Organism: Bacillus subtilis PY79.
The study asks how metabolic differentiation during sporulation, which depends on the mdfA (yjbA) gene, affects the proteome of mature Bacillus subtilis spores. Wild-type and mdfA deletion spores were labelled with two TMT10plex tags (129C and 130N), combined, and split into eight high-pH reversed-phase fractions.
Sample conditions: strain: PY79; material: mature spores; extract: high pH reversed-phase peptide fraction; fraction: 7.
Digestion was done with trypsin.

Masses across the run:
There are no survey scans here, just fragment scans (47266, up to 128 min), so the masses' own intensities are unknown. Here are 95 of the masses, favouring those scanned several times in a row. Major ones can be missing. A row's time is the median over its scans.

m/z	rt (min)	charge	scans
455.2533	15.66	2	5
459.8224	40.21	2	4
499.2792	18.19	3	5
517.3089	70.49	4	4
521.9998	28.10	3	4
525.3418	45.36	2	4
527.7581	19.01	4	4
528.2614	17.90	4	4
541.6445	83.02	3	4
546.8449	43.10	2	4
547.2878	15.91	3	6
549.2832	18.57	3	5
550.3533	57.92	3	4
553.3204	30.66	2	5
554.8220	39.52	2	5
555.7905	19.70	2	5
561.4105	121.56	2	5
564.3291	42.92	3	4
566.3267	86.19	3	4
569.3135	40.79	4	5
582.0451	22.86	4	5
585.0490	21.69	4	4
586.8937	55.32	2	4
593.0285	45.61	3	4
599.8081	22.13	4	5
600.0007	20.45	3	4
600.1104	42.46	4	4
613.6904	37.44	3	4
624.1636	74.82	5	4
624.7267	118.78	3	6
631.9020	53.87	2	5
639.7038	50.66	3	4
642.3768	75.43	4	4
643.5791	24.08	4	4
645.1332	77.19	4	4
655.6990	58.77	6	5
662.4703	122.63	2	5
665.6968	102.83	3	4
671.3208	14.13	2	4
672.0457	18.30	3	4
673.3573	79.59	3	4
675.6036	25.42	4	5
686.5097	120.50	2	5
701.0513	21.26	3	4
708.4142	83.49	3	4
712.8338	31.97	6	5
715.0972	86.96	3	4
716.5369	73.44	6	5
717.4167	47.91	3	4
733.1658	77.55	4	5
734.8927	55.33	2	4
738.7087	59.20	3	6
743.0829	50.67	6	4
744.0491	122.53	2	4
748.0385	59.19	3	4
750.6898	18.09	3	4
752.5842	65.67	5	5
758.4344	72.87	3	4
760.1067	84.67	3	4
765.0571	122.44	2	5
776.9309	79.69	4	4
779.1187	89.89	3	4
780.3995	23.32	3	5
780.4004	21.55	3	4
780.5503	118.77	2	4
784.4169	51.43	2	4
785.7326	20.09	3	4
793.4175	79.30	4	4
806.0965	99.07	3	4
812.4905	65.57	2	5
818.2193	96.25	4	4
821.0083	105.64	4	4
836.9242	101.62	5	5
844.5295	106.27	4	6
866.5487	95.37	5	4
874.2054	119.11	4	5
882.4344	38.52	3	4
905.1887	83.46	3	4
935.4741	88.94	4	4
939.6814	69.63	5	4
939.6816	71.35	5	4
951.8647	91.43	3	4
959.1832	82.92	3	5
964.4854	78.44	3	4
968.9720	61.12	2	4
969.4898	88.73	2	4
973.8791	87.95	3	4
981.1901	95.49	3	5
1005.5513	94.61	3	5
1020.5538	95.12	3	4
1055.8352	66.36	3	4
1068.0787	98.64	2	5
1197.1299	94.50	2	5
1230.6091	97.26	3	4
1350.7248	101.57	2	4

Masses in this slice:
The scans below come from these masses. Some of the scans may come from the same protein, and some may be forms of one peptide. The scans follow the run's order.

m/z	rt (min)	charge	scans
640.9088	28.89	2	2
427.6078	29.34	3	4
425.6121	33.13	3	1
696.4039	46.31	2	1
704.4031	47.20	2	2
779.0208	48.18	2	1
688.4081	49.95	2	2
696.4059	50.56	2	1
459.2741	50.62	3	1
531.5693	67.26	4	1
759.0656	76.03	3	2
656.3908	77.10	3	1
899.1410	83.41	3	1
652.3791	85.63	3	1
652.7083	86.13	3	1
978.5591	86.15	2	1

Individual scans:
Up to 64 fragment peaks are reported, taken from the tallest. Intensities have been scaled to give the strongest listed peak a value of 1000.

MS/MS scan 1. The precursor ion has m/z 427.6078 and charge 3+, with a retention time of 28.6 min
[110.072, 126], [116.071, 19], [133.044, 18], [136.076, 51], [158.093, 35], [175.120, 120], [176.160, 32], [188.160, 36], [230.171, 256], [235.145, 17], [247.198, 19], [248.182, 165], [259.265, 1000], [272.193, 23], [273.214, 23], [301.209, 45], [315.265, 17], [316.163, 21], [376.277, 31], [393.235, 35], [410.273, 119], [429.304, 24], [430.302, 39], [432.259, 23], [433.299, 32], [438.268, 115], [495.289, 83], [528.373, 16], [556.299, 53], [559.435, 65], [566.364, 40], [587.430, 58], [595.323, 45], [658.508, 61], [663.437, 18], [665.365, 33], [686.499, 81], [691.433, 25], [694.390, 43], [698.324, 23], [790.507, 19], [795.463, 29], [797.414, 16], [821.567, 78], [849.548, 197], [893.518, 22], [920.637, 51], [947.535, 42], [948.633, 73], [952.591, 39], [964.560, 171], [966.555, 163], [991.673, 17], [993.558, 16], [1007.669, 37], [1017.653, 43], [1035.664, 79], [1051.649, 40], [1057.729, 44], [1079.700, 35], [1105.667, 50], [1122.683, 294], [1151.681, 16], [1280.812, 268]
Proposed peptide: (tmt)-K(tmt)VYVSAR
Assignment confidence: 0.99
Protein: Large ribosomal subunit protein bL28 (rpmB, P37807)
Peaks accounted for: {"p": 1280.812, "intact tag": 230.171, "y1": 175.120, "b2": 686.499, "b5": 1035.664, "a3": 821.567, "b4": 948.633, "a1": 559.435, "a2": 658.508, "b1": 587.430, "imm Y": 136.076, "a4": 920.637, "y5": 595.323, "b5-H2O": 1017.653, "y6": 694.390, "a5": 1007.669, "y1-NH3": 158.093, "y4": 432.259, "y3-NH3": 316.163}

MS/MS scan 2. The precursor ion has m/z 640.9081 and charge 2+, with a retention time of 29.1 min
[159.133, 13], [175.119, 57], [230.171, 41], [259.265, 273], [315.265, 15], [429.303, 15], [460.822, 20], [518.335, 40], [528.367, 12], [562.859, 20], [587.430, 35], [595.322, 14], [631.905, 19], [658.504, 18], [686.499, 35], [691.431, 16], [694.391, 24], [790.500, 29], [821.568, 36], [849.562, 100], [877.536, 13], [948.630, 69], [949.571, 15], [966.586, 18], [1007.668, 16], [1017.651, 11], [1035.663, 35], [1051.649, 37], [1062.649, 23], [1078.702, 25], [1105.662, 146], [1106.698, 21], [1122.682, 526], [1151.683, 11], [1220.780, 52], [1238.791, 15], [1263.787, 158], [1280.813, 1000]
Same neutral mass as scan 1, at another charge. The peaks in common include scan 1's b1, b2, b4, b5, y1, y5 and y6.
Proposed peptide: (tmt)-K(tmt)VYVSAR
Assignment confidence: 0.99
Protein: Large ribosomal subunit protein bL28 (rpmB, P37807)
Peaks accounted for: {"p": 1280.813, "b3": 849.562, "b4": 948.630, "y1": 175.119, "intact tag": 230.171, "b5^2": 518.335, "a3": 821.568, "b5": 1035.663, "b2": 686.499, "b1": 587.430, "a6": 1078.702, "y6": 694.391, "b6": 1106.698, "p-H2O^2": 631.905, "a2": 658.504, "a5": 1007.668, "y5": 595.322, "b5-H2O": 1017.651}

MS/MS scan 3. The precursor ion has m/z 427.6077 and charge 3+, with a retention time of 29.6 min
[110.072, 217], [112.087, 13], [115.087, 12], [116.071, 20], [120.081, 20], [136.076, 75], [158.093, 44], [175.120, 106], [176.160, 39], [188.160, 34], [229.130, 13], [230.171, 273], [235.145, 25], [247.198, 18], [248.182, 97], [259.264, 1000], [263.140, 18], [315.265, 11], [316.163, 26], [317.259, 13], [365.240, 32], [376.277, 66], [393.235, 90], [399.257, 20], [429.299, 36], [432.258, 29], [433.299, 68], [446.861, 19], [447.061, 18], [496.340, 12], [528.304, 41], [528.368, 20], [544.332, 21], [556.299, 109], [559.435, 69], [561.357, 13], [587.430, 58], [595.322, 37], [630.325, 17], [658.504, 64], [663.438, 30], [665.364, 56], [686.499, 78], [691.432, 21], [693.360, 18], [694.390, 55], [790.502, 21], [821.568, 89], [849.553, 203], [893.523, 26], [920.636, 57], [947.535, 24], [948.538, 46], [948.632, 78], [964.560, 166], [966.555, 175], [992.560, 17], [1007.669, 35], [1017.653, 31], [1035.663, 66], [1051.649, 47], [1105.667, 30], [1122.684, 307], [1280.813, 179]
Same precursor as scan 1. The peaks in common include that scan's b1, b2, b4, b5, y1, y4, y5 and y6.
Proposed peptide: (tmt)-K(tmt)VYVSAR
Assignment confidence: 0.99
Protein: Large ribosomal subunit protein bL28 (rpmB, P37807)
Peaks accounted for: {"intact tag": 230.171, "p": 1280.813, "y1": 175.120, "a3": 821.568, "b4": 948.632, "b2": 686.499, "imm Y": 136.076, "a1": 559.435, "b5": 1035.663, "a2": 658.504, "b1": 587.430, "a4": 920.636, "y6": 694.390, "y1-NH3": 158.093, "y5": 595.322, "a5": 1007.669, "b5-H2O": 1017.653, "y4": 432.258, "y3-NH3": 316.163, "y2-NH3": 229.130, "imm R-NH3": 112.087}

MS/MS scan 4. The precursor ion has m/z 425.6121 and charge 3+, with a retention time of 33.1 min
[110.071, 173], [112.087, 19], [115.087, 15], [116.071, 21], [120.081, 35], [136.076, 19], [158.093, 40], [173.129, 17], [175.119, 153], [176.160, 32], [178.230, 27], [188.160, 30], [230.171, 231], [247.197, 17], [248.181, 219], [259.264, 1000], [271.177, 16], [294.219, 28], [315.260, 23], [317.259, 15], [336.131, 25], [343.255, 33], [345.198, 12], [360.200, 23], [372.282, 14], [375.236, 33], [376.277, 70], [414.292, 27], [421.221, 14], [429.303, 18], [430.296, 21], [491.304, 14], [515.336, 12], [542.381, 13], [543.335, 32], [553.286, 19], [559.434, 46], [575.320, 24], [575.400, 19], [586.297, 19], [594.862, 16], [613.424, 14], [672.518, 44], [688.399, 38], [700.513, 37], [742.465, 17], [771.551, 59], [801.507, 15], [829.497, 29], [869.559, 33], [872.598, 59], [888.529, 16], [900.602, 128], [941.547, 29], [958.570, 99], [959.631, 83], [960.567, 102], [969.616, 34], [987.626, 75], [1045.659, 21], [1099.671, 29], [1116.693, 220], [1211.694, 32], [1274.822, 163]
Proposed peptide: (tmt)-K(tmt)IAESIR
Assignment confidence: 0.99
Protein: scyllo-inositol 2-dehydrogenase (NADP(+)) IolW (iolW, O32223)
Peaks accounted for: {"intact tag": 230.171, "p": 1274.822, "y1": 175.119, "b4": 900.602, "a5": 959.631, "b5": 987.626, "a4": 872.598, "b3": 771.551, "a1": 559.434, "a2": 672.518, "y1-NH3": 158.093, "y6": 688.399, "b2": 700.513, "b5-H2O": 969.616, "y3": 375.236, "b1^2": 294.219, "y5": 575.320, "imm R-NH3": 112.087, "y2-NH3": 271.177}

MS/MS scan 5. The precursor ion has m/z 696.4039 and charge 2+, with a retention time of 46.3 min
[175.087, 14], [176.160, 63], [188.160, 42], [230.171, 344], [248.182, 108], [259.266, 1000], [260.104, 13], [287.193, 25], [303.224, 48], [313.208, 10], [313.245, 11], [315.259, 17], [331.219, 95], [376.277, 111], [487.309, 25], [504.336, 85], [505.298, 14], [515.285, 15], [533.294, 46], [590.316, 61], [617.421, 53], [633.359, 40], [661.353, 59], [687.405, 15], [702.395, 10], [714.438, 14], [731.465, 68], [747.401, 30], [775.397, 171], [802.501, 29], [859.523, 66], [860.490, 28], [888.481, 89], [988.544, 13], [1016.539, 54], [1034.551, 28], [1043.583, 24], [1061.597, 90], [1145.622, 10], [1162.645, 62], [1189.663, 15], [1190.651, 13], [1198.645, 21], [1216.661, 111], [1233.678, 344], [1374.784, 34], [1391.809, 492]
Proposed peptide: (tmt)-TW(ox)GANLQK(tmt)
Assignment confidence: 0.90
Protein: Large ribosomal subunit protein bL28 (rpmB, P37807)
Peaks accounted for: {"p": 1391.809, "intact tag": 230.171, "b5": 775.397, "y1": 376.277, "b1": 331.219, "y7": 1061.597, "b6": 888.481, "y2": 504.336, "y4": 731.465, "y6": 859.523, "b3": 590.316, "b4": 661.353, "b7": 1016.539, "y3": 617.421, "a1": 303.224, "b2": 533.294, "a4": 633.359, "a5": 747.401, "y5": 802.501, "a6": 860.490, "y2-NH3": 487.309, "p-H2O^2": 687.405, "b2-H2O": 515.285, "y4-NH3": 714.438, "a2": 505.298, "a7": 988.544}

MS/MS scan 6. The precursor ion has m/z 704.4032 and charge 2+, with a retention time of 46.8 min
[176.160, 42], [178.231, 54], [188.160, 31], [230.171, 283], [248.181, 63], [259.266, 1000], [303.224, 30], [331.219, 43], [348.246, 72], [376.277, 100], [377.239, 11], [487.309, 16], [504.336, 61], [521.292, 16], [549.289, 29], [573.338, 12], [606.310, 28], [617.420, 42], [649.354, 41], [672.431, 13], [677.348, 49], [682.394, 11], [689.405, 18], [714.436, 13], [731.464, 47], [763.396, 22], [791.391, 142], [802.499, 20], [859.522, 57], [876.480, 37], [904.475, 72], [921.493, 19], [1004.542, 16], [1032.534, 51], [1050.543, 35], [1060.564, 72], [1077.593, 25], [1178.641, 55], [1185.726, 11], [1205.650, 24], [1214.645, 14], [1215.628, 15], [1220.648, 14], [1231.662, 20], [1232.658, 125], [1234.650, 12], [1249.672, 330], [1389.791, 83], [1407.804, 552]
Against scan 5, this peptide measures about 16.00 Da heavier. The peaks in common include that scan's b1, y1, y2, y3, y4, y5 and y6. Shifted by that mass: scan 5's b2 to 549.289, b3 to 606.310, b4 to 677.348, b5 to 791.391, b6 to 904.475.
Proposed peptide: (tmt)-TW(diox)GANLQK(tmt)
Assignment confidence: 0.90
Protein: Large ribosomal subunit protein bL28 (rpmB, P37807)
Peaks accounted for: {"p": 1407.804, "intact tag": 230.171, "b5": 791.391, "y1": 376.277, "y7-NH3": 1060.564, "b6": 904.475, "y2": 504.336, "y6": 859.522, "b7": 1032.534, "b4": 677.348, "y4": 731.464, "b1": 331.219, "y3": 617.420, "a4": 649.354, "a6": 876.480, "a1": 303.224, "b2": 549.289, "b3": 606.310, "y7": 1077.593, "a5": 763.396, "y5": 802.499, "a7": 1004.542, "a2": 521.292, "y2-NH3": 487.309, "y4-NH3": 714.436}

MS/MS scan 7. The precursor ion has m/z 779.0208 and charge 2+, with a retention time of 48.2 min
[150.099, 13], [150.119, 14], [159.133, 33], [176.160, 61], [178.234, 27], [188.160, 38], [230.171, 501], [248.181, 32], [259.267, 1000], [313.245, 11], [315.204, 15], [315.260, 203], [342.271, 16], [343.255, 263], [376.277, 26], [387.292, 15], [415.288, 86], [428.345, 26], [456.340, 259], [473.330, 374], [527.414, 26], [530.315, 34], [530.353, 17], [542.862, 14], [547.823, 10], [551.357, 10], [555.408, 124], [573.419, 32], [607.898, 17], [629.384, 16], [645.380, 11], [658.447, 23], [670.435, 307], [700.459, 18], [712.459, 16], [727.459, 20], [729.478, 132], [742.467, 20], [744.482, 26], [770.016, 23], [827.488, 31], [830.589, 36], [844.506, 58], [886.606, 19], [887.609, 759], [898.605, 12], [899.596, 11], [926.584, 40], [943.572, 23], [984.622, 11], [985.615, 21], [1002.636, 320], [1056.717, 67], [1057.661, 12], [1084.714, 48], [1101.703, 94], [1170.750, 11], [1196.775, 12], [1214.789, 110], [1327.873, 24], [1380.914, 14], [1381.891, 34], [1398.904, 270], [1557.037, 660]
Proposed peptide: (tmt)-ILVN(deam)GK(tmt)PK(tmt)
Assignment confidence: 0.99
Protein: Large ribosomal subunit protein bL28 (rpmB, P37807)
Peaks accounted for: {"y4": 887.609, "p": 1557.037, "intact tag": 230.171, "y2": 473.330, "y5": 1002.636, "b4": 670.435, "b1": 343.255, "b2": 456.340, "a1": 315.260, "b3": 555.408, "y7": 1214.789, "y6": 1101.703, "int GK(tmt)": 415.288, "a6": 1056.717, "b6": 1084.714, "y3": 830.589, "int N(deam)GK(tmt)": 530.315, "a3": 527.414, "y1": 376.277, "a2": 428.345, "p-H2O^2": 770.016, "y5-NH3": 985.615, "b5": 727.459, "y7^2": 607.898, "int VN(deam)GK(tmt)": 629.384, "int GK(tmt)-CO": 387.292, "b6^2": 542.862, "y6^2": 551.357}

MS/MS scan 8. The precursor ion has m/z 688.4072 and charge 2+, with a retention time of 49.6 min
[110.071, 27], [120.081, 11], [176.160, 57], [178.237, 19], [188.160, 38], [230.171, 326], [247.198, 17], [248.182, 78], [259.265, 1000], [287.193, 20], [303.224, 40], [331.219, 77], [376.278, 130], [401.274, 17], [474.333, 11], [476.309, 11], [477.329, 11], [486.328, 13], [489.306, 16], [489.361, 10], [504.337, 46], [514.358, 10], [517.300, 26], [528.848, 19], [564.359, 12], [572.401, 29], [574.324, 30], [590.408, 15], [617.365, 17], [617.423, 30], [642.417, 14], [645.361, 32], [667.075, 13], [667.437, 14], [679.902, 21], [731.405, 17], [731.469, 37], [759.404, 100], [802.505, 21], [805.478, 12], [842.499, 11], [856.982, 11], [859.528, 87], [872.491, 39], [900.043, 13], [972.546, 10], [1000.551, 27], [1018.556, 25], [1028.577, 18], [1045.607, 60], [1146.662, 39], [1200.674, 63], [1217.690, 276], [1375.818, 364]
Compared with scan 5, this peptide measures about 15.99 Da lighter. The peaks in common include that scan's b1, y1, y2, y3, y4, y5 and y6. Moved by the same mass: scan 5's b2 to 517.300, b3 to 574.324, b4 to 645.361, b5 to 759.404, b6 to 872.491.
Proposed peptide: (tmt)-TWGANLQK(tmt)
Assignment confidence: 0.99
Protein: Large ribosomal subunit protein bL28 (rpmB, P37807)
Peaks accounted for: {"p": 1375.818, "intact tag": 230.171, "y1": 376.278, "b5": 759.404, "y6": 859.528, "b1": 331.219, "y7": 1045.607, "y2": 504.337, "a1": 303.224, "b6": 872.491, "y4": 731.469, "b4": 645.361, "y3": 617.423, "b3": 574.324, "b7": 1000.551, "b2": 517.300, "p-NH3^2": 679.902, "y5": 802.505, "y7-NH3": 1028.577, "a4": 617.365, "a5": 731.405, "a2": 489.306, "y2-H2O": 486.328, "y6-NH3": 842.499}

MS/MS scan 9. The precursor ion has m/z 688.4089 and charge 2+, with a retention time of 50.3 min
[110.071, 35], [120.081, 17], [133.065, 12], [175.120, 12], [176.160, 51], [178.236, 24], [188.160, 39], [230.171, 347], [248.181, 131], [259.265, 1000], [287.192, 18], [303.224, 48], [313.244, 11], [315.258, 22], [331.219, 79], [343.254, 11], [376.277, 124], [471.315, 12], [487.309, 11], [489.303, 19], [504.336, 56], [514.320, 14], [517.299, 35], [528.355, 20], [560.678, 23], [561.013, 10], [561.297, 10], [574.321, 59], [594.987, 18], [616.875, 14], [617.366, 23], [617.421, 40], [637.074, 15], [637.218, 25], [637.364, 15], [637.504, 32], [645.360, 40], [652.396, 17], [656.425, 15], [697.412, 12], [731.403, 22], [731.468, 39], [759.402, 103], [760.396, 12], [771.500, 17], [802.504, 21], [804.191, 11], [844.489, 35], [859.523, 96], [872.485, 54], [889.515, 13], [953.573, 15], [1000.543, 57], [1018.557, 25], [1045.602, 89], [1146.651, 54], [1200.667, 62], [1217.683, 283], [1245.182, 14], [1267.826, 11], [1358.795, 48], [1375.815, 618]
The same precursor as scan 8. Recurring here: that scan's b7, y1, y2, y3, y4, y5, y6 and y7.
Proposed peptide: (tmt)-TWGANLQK(tmt)
Assignment confidence: 0.99
Protein: Large ribosomal subunit protein bL28 (rpmB, P37807)
Peaks accounted for: {"p": 1375.815, "intact tag": 230.171, "y1": 376.277, "b5": 759.402, "y6": 859.523, "y7": 1045.602, "b1": 331.219, "b3": 574.321, "b7": 1000.543, "y2": 504.336, "b6": 872.485, "a1": 303.224, "b4": 645.360, "y3": 617.421, "y4": 731.468, "a6": 844.489, "b2": 517.299, "a4": 617.366, "a5": 731.403, "y5": 802.504, "a2": 489.303, "y2-NH3": 487.309}

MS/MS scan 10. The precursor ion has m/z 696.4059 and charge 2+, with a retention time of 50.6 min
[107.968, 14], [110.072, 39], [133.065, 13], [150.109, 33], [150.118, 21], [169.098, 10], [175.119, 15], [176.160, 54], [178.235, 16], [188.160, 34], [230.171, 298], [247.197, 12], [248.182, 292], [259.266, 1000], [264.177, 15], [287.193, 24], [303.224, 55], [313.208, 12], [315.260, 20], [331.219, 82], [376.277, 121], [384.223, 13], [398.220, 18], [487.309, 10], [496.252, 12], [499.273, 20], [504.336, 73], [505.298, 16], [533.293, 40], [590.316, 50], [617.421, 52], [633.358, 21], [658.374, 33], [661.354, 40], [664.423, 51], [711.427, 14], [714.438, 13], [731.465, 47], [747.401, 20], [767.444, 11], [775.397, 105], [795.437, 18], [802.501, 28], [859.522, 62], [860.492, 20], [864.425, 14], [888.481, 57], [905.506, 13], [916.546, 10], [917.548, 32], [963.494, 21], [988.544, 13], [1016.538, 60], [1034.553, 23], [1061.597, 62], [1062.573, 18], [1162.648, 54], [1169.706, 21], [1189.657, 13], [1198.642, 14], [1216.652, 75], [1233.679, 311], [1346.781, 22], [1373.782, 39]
The same precursor as scan 5, but 4 min later. Recurring here: scan 5's b7, y1, y2, y3, y4, y5, y6 and y7.
Proposed peptide: (tmt)-TW(ox)GANLQK(tmt)
Assignment confidence: 0.90
Protein: Large ribosomal subunit protein bL28 (rpmB, P37807)
Peaks accounted for: {"intact tag": 230.171, "y1": 376.277, "b5": 775.397, "b1": 331.219, "y2": 504.336, "y6": 859.522, "y7": 1061.597, "b7": 1016.538, "b6": 888.481, "a1": 303.224, "y3": 617.421, "b3": 590.316, "y4": 731.465, "b2": 533.293, "b4": 661.354, "y5": 802.501, "a4": 633.358, "a5": 747.401, "a2": 505.298, "a7": 988.544, "y4-NH3": 714.438, "y2-NH3": 487.309}

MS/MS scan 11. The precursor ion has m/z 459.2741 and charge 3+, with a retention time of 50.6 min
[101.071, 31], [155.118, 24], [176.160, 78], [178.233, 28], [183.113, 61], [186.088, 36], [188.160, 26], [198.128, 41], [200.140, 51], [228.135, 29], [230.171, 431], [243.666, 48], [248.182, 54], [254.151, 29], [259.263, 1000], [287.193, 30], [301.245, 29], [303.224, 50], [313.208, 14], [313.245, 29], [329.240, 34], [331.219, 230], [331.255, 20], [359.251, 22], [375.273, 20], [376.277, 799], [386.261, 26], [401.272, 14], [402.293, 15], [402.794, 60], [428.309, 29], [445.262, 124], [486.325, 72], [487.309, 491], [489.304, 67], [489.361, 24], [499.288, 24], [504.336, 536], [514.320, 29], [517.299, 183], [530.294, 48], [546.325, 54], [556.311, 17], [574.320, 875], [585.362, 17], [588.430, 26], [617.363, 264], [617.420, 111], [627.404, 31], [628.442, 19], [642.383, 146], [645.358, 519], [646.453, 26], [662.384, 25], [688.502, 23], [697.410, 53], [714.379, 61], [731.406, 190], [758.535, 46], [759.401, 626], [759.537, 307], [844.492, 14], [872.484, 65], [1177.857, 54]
The same neutral mass as scan 8, at another charge. Recurring here: scan 8's b2, b3, b4, b5, b6, y1, y2 and y3.
Proposed peptide: (tmt)-TWGANLQK(tmt)
Assignment confidence: 0.99
Protein: Large ribosomal subunit protein bL28 (rpmB, P37807)
Peaks accounted for: {"b3": 574.320, "y1": 376.277, "b5": 759.401, "y2": 504.336, "b4": 645.358, "y2-NH3": 487.309, "intact tag": 230.171, "a4": 617.363, "b1": 331.219, "a5": 731.406, "b2": 517.299, "y3": 617.420, "y2-H2O": 486.325, "a2": 489.304, "b6": 872.484, "a3": 546.325, "int NL-CO": 200.140, "a1": 303.224, "int AN": 186.088, "imm Q": 101.071, "int NL": 228.135, "b2-H2O": 499.288, "y1-NH3": 359.251, "b3-H2O": 556.311, "a6": 844.492}

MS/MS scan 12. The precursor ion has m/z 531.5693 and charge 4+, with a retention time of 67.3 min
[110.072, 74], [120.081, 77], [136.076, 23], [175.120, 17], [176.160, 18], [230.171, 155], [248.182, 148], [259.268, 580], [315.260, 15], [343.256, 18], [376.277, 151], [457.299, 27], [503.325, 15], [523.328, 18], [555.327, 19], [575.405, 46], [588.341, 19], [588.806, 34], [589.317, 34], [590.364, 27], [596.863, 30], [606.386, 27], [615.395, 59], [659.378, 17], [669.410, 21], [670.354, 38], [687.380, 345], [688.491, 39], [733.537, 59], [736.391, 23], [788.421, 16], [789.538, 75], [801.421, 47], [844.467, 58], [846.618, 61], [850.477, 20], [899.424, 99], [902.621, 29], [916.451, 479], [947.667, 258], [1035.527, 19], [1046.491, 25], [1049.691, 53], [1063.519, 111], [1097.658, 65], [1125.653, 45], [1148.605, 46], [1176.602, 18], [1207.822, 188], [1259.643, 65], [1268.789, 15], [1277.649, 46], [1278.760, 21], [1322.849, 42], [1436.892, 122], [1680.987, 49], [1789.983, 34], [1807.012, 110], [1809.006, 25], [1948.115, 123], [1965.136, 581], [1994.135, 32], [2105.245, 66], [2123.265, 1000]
Proposed peptide: (tmt)-RWDNDFLTIK(tmt)K(tmt)
Assignment confidence: 0.99
Protein: scyllo-inositol 2-dehydrogenase (NADP(+)) IolW (iolW, O32223)
Peaks accounted for: {"p": 2123.265, "b5": 916.451, "b3": 687.380, "y4": 947.667, "y6": 1207.822, "intact tag": 230.171, "y1": 376.277, "y8": 1436.892, "b6": 1063.519, "b5-NH3": 899.424, "imm F": 120.081, "b8-H2O": 1259.643, "y3": 846.618, "y2": 733.537, "b4": 801.421, "a7": 1148.605, "b8": 1277.649, "y7": 1322.849, "b3-NH3": 670.354, "b7^2": 588.806, "b6-NH3": 1046.491, "b2-NH3": 555.327, "a6": 1035.527, "b7": 1176.602, "a3": 659.378}

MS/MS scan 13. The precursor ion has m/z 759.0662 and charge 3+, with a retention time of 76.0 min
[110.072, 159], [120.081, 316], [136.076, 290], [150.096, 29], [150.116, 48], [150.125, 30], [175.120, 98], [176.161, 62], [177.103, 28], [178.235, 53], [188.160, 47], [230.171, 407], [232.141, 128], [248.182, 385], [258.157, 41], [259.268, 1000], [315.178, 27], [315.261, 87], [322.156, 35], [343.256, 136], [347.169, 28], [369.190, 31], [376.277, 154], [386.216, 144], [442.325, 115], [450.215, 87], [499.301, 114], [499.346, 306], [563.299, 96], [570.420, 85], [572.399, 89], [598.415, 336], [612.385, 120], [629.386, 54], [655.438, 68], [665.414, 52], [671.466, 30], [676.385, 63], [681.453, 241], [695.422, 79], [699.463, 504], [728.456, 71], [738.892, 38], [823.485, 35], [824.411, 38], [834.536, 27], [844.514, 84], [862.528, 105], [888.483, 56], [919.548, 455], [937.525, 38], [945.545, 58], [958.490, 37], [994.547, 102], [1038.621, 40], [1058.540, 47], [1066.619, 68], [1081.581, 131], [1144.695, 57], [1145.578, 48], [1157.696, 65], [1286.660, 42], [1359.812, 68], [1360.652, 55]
Proposed peptide: (tmt)-IVGVTYGFSGNQM(ox)LLQM(ox)R
Assignment confidence: 0.99
Protein: Uncharacterized oxidoreductase YfiI (yfiI, P94437)
Peaks accounted for: {"b5": 699.463, "b7": 919.548, "intact tag": 230.171, "b4": 598.415, "imm F": 120.081, "b3": 499.346, "imm Y": 136.076, "b5-H2O": 681.453, "y3-CH4SO": 386.216, "b1": 343.256, "y5-CH4SO": 612.385, "b2": 442.325, "y4-CH4SO": 499.301, "b6": 862.528, "y1": 175.120, "y4": 563.299, "a1": 315.261, "y3": 450.215, "a4": 570.420, "b6-H2O": 844.514, "b8": 1066.619, "y5": 676.385, "y10-CH4SO": 1145.578, "y9-CH4SO": 1058.540, "y2-CH4SO": 258.157, "a8": 1038.621, "y2": 322.156, "a5": 671.466, "a6": 834.536}

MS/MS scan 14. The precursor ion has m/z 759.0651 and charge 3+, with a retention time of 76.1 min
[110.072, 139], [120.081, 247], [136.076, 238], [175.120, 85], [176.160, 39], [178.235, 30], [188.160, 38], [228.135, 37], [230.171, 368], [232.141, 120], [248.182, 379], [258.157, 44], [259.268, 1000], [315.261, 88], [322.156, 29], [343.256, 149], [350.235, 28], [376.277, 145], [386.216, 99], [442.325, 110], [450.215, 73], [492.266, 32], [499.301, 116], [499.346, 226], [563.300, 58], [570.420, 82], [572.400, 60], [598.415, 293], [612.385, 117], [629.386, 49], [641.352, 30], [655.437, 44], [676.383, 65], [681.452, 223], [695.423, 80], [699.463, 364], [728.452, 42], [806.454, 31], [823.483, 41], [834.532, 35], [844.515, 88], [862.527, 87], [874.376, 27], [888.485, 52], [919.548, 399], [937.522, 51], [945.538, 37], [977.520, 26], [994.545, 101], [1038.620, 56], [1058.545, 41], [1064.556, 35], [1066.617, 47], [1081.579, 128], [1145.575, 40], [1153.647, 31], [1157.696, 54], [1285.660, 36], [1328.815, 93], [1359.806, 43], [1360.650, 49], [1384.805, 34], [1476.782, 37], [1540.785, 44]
Same precursor as scan 13 and at about the same time. Recurring here: that scan's b6, b7, b8, y1, y2, y3, y4 and y5.
Proposed peptide: (tmt)-IVGVTYGFSGNQM(ox)LLQM(ox)R
Assignment confidence: 0.99
Protein: Uncharacterized oxidoreductase YfiI (yfiI, P94437)
Peaks accounted for: {"b7": 919.548, "intact tag": 230.171, "b5": 699.463, "b4": 598.415, "imm F": 120.081, "imm Y": 136.076, "b3": 499.346, "b5-H2O": 681.452, "b1": 343.256, "y5-CH4SO": 612.385, "y4-CH4SO": 499.301, "b2": 442.325, "y3-CH4SO": 386.216, "a1": 315.261, "b6-H2O": 844.515, "b6": 862.527, "y1": 175.120, "a4": 570.420, "y3": 450.215, "y5": 676.383, "y4": 563.300, "a8": 1038.620, "b8": 1066.617, "y2-CH4SO": 258.157, "y9-CH4SO": 1058.545, "y10-CH4SO": 1145.575, "a6": 834.532, "b9": 1153.647, "y2": 322.156}

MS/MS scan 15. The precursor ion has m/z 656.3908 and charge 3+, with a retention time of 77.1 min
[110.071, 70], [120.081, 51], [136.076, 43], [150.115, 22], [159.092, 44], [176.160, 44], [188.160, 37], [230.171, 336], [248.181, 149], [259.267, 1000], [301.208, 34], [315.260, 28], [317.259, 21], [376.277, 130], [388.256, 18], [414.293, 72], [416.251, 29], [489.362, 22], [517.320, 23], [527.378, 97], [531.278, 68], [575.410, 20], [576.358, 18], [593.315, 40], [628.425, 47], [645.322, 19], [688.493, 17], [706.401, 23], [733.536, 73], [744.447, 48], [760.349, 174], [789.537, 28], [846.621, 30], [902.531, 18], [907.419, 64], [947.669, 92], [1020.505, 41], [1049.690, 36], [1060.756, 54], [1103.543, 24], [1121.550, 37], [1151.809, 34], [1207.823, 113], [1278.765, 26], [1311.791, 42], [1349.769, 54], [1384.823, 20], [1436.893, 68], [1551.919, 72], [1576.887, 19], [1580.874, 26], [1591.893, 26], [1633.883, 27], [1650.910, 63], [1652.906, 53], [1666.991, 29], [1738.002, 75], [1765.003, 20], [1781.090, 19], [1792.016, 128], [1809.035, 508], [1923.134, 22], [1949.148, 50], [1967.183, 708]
Relative to scan 12, this peptide measures about 156.10 Da lighter. Recurring here: scan 12's y1, y2, y3, y4, y6 and y8. Moved by the same mass: scan 12's b3 to 531.278 (b2 here), b4 to 645.322 (b3 here), b5 to 760.349 (b4 here), b6 to 907.419 (b5 here), b7 to 1020.505 (b6 here).
Proposed peptide: (tmt)-WDNDFLTIK(tmt)K(tmt)
Assignment confidence: 0.99
Protein: scyllo-inositol 2-dehydrogenase (NADP(+)) IolW (iolW, O32223)
Peaks accounted for: {"intact tag": 230.171, "b4": 760.349, "y1": 376.277, "y6": 1207.823, "y4": 947.669, "y2": 733.536, "y9": 1551.919, "y8": 1436.893, "b2": 531.278, "b5": 907.419, "y5": 1060.756, "imm F": 120.081, "imm W": 159.092, "b6": 1020.505, "b7": 1121.550, "y3": 846.621, "b1": 416.251, "b9": 1591.893, "b7-H2O": 1103.543, "b3": 645.322, "a1": 388.256}

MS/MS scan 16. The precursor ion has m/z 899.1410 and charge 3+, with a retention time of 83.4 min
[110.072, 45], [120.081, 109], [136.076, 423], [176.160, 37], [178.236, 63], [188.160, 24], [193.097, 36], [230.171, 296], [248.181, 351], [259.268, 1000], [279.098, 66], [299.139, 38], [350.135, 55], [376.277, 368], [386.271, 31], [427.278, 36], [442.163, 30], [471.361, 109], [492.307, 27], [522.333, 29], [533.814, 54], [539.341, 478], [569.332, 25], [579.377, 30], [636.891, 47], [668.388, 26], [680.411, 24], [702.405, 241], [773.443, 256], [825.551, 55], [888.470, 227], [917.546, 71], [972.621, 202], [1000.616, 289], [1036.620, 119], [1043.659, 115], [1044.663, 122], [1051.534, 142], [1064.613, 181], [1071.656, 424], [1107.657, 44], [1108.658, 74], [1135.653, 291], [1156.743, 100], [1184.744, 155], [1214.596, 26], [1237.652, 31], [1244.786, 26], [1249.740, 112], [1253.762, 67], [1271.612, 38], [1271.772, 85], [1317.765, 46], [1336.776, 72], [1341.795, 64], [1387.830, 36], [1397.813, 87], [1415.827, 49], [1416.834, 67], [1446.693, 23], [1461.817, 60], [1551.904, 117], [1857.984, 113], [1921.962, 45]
Proposed peptide: unassigned
Part of the spectrum fits: (tmt)-RIM(ox)LGTFALSSGYYDAYYK(tmt)/3 at m/z 898.47, with y1 376.277, y2 539.341, y3 702.405, y4 773.443, y5 888.470, b6 917.546, y6 1051.534, b7 1064.613, b8 1135.653, y7 1214.596, y8 1271.612

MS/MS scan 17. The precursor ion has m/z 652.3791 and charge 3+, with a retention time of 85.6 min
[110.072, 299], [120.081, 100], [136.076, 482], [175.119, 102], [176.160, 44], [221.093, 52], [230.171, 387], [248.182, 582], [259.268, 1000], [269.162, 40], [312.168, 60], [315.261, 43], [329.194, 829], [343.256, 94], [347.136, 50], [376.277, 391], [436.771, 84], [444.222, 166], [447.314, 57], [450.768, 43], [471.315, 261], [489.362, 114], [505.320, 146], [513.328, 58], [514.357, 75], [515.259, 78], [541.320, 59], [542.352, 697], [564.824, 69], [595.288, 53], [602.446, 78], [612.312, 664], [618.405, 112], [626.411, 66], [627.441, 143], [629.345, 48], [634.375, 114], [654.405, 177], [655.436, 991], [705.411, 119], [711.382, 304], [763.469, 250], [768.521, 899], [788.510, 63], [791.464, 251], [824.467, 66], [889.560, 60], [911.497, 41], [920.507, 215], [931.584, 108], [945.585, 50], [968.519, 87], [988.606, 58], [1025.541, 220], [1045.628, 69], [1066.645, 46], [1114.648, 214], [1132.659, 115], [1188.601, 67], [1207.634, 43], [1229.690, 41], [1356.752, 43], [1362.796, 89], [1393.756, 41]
Proposed peptide: (tmt)-LQAILYGGSIVPANGPR
Assignment confidence: 0.99
Protein: scyllo-inositol 2-dehydrogenase (NADP(+)) IolW (iolW, O32223)
Peaks accounted for: {"b4": 655.436, "b5": 768.521, "y3": 329.194, "b3": 542.352, "imm Y": 136.076, "intact tag": 230.171, "b2": 471.315, "b9-H2O": 1114.648, "a4": 627.441, "b9": 1132.659, "b6": 931.584, "y1": 175.119, "b1": 343.256, "a3": 514.357, "b8": 1045.628, "y3-NH3": 312.168, "b7": 988.606, "int YG": 221.093, "a1": 315.261}

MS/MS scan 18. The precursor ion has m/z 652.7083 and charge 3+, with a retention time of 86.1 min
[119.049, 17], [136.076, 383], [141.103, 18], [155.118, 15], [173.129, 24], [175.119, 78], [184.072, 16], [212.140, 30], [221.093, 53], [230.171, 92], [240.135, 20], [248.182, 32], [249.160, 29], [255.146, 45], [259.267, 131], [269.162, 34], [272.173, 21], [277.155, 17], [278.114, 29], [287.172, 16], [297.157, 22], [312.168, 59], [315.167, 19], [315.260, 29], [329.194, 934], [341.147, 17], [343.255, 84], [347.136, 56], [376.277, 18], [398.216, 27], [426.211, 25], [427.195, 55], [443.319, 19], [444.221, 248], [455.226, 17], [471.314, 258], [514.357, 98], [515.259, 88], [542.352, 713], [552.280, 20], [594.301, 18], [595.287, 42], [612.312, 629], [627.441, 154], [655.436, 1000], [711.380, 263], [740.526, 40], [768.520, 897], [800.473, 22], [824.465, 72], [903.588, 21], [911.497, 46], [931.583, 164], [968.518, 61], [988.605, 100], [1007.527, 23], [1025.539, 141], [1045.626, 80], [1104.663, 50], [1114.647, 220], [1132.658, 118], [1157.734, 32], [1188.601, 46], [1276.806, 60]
Against scan 17, the neutral mass is about 0.99 Da heavier. The peaks in common include that scan's b4, b5, b6, b7, b8, b9, y1 and y3.
Proposed peptide: (tmt)-LQAILYGGSIVPAN(deam)GPR
Assignment confidence: 0.99
Protein: scyllo-inositol 2-dehydrogenase (NADP(+)) IolW (iolW, O32223)
Peaks accounted for: {"b4": 655.436, "y3": 329.194, "b5": 768.520, "b3": 542.352, "y6": 612.312, "imm Y": 136.076, "y7": 711.380, "b2": 471.314, "y4": 444.221, "b9-H2O": 1114.647, "b6": 931.583, "a4": 627.441, "y11": 1025.539, "b9": 1132.658, "b7": 988.605, "a3": 514.357, "intact tag": 230.171, "y5": 515.259, "b1": 343.255, "b8": 1045.626, "y1": 175.119, "y8": 824.465, "y10": 968.518, "y3-NH3": 312.168, "y4-NH3": 427.195, "int YG": 221.093, "a9": 1104.663, "y9": 911.497, "y12": 1188.601, "y2-NH3": 255.146, "y6-NH3": 595.287, "a5": 740.526, "int YGG": 278.114, "a1": 315.260, "int LY-CO": 249.160, "y4-H2O": 426.211, "y11-H2O": 1007.527, "y2": 272.173, "a6": 903.588, "a2": 443.319, "int GGSI": 315.167, "int LY": 277.155, "int PAN(deam)G": 341.147}

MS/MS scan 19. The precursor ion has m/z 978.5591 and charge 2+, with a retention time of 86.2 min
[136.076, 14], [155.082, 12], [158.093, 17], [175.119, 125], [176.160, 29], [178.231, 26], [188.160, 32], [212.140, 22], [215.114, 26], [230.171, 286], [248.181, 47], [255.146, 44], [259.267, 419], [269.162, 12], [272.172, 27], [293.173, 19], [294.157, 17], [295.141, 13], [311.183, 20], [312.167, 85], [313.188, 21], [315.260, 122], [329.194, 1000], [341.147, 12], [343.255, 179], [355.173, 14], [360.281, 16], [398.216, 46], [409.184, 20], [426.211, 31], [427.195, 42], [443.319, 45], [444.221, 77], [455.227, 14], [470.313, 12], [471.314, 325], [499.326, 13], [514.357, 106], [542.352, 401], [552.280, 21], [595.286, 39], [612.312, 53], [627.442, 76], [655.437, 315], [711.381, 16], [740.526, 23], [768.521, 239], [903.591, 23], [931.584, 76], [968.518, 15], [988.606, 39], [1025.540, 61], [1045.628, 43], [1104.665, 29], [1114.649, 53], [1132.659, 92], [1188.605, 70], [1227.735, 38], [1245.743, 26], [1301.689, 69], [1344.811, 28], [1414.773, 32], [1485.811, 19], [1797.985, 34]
Same neutral mass as scan 18, in a different charge state and at about the same time. Recurring here: scan 18's y2, y3, y4, y6, y7, y10, y11 and y12.
Proposed peptide: (tmt)-LQAILYGGSIVPAN(deam)GPR
Assignment confidence: 0.99
Protein: scyllo-inositol 2-dehydrogenase (NADP(+)) IolW (iolW, O32223)
Peaks accounted for: {"y3": 329.194, "b3": 542.352, "b2": 471.314, "b4": 655.437, "intact tag": 230.171, "b5": 768.521, "b1": 343.255, "y1": 175.119, "a1": 315.260, "a3": 514.357, "b9": 1132.659, "y3-NH3": 312.167, "y4": 444.221, "b6": 931.584, "a4": 627.442, "y12": 1188.605, "y13": 1301.689, "y11": 1025.540, "b9-H2O": 1114.649, "y6": 612.312, "a2": 443.319, "y2-NH3": 255.146, "b8": 1045.628, "y4-NH3": 427.195, "b7": 988.606, "y6-NH3": 595.286, "b10-H2O": 1227.735, "y14": 1414.773, "y4-H2O": 426.211, "a9": 1104.665, "b11": 1344.811, "y2": 272.172, "b10": 1245.743, "a5": 740.526, "a6": 903.591, "int QAI": 313.188, "y3-H2O": 311.183, "y15": 1485.811, "y1-NH3": 158.093, "y7": 711.381, "y10": 968.518, "imm Y": 136.076, "int GP": 155.082, "int PAN(deam)G": 341.147}

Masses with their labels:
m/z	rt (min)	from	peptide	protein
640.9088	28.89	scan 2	(tmt)-K(tmt)VYVSAR	rpmB
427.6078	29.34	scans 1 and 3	(tmt)-K(tmt)VYVSAR	rpmB
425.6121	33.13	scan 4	(tmt)-K(tmt)IAESIR	iolW
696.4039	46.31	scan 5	(tmt)-TW(ox)GANLQK(tmt)	rpmB
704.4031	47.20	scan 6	(tmt)-TW(diox)GANLQK(tmt)	rpmB
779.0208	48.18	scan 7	(tmt)-ILVN(deam)GK(tmt)PK(tmt)	rpmB
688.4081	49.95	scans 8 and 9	(tmt)-TWGANLQK(tmt)	rpmB
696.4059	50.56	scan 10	(tmt)-TW(ox)GANLQK(tmt)	rpmB
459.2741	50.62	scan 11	(tmt)-TWGANLQK(tmt)	rpmB
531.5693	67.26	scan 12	(tmt)-RWDNDFLTIK(tmt)K(tmt)	iolW
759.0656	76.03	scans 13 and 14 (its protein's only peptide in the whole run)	(tmt)-IVGVTYGFSGNQM(ox)LLQM(ox)R	yfiI (rests on one peptide)
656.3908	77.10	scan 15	(tmt)-WDNDFLTIK(tmt)K(tmt)	iolW
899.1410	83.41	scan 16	unknown	-
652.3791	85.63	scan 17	(tmt)-LQAILYGGSIVPANGPR	iolW
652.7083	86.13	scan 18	(tmt)-LQAILYGGSIVPAN(deam)GPR	iolW
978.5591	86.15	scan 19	(tmt)-LQAILYGGSIVPAN(deam)GPR	iolW

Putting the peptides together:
- Scans 1, 2, 3, 5, 6, 7, 8, 9, 10 and 11: 3 peptides of Large ribosomal subunit protein bL28 (rpmB, P37807). These scans cover residues 28-35 and 38-52 of its 62 residues.
- Scans 4, 12, 15, 17, 18 and 19: 4 peptides of scyllo-inositol 2-dehydrogenase (NADP(+)) IolW (iolW, O32223). These scans cover residues 134-144, 230-246 and 316-322 of its 358 residues.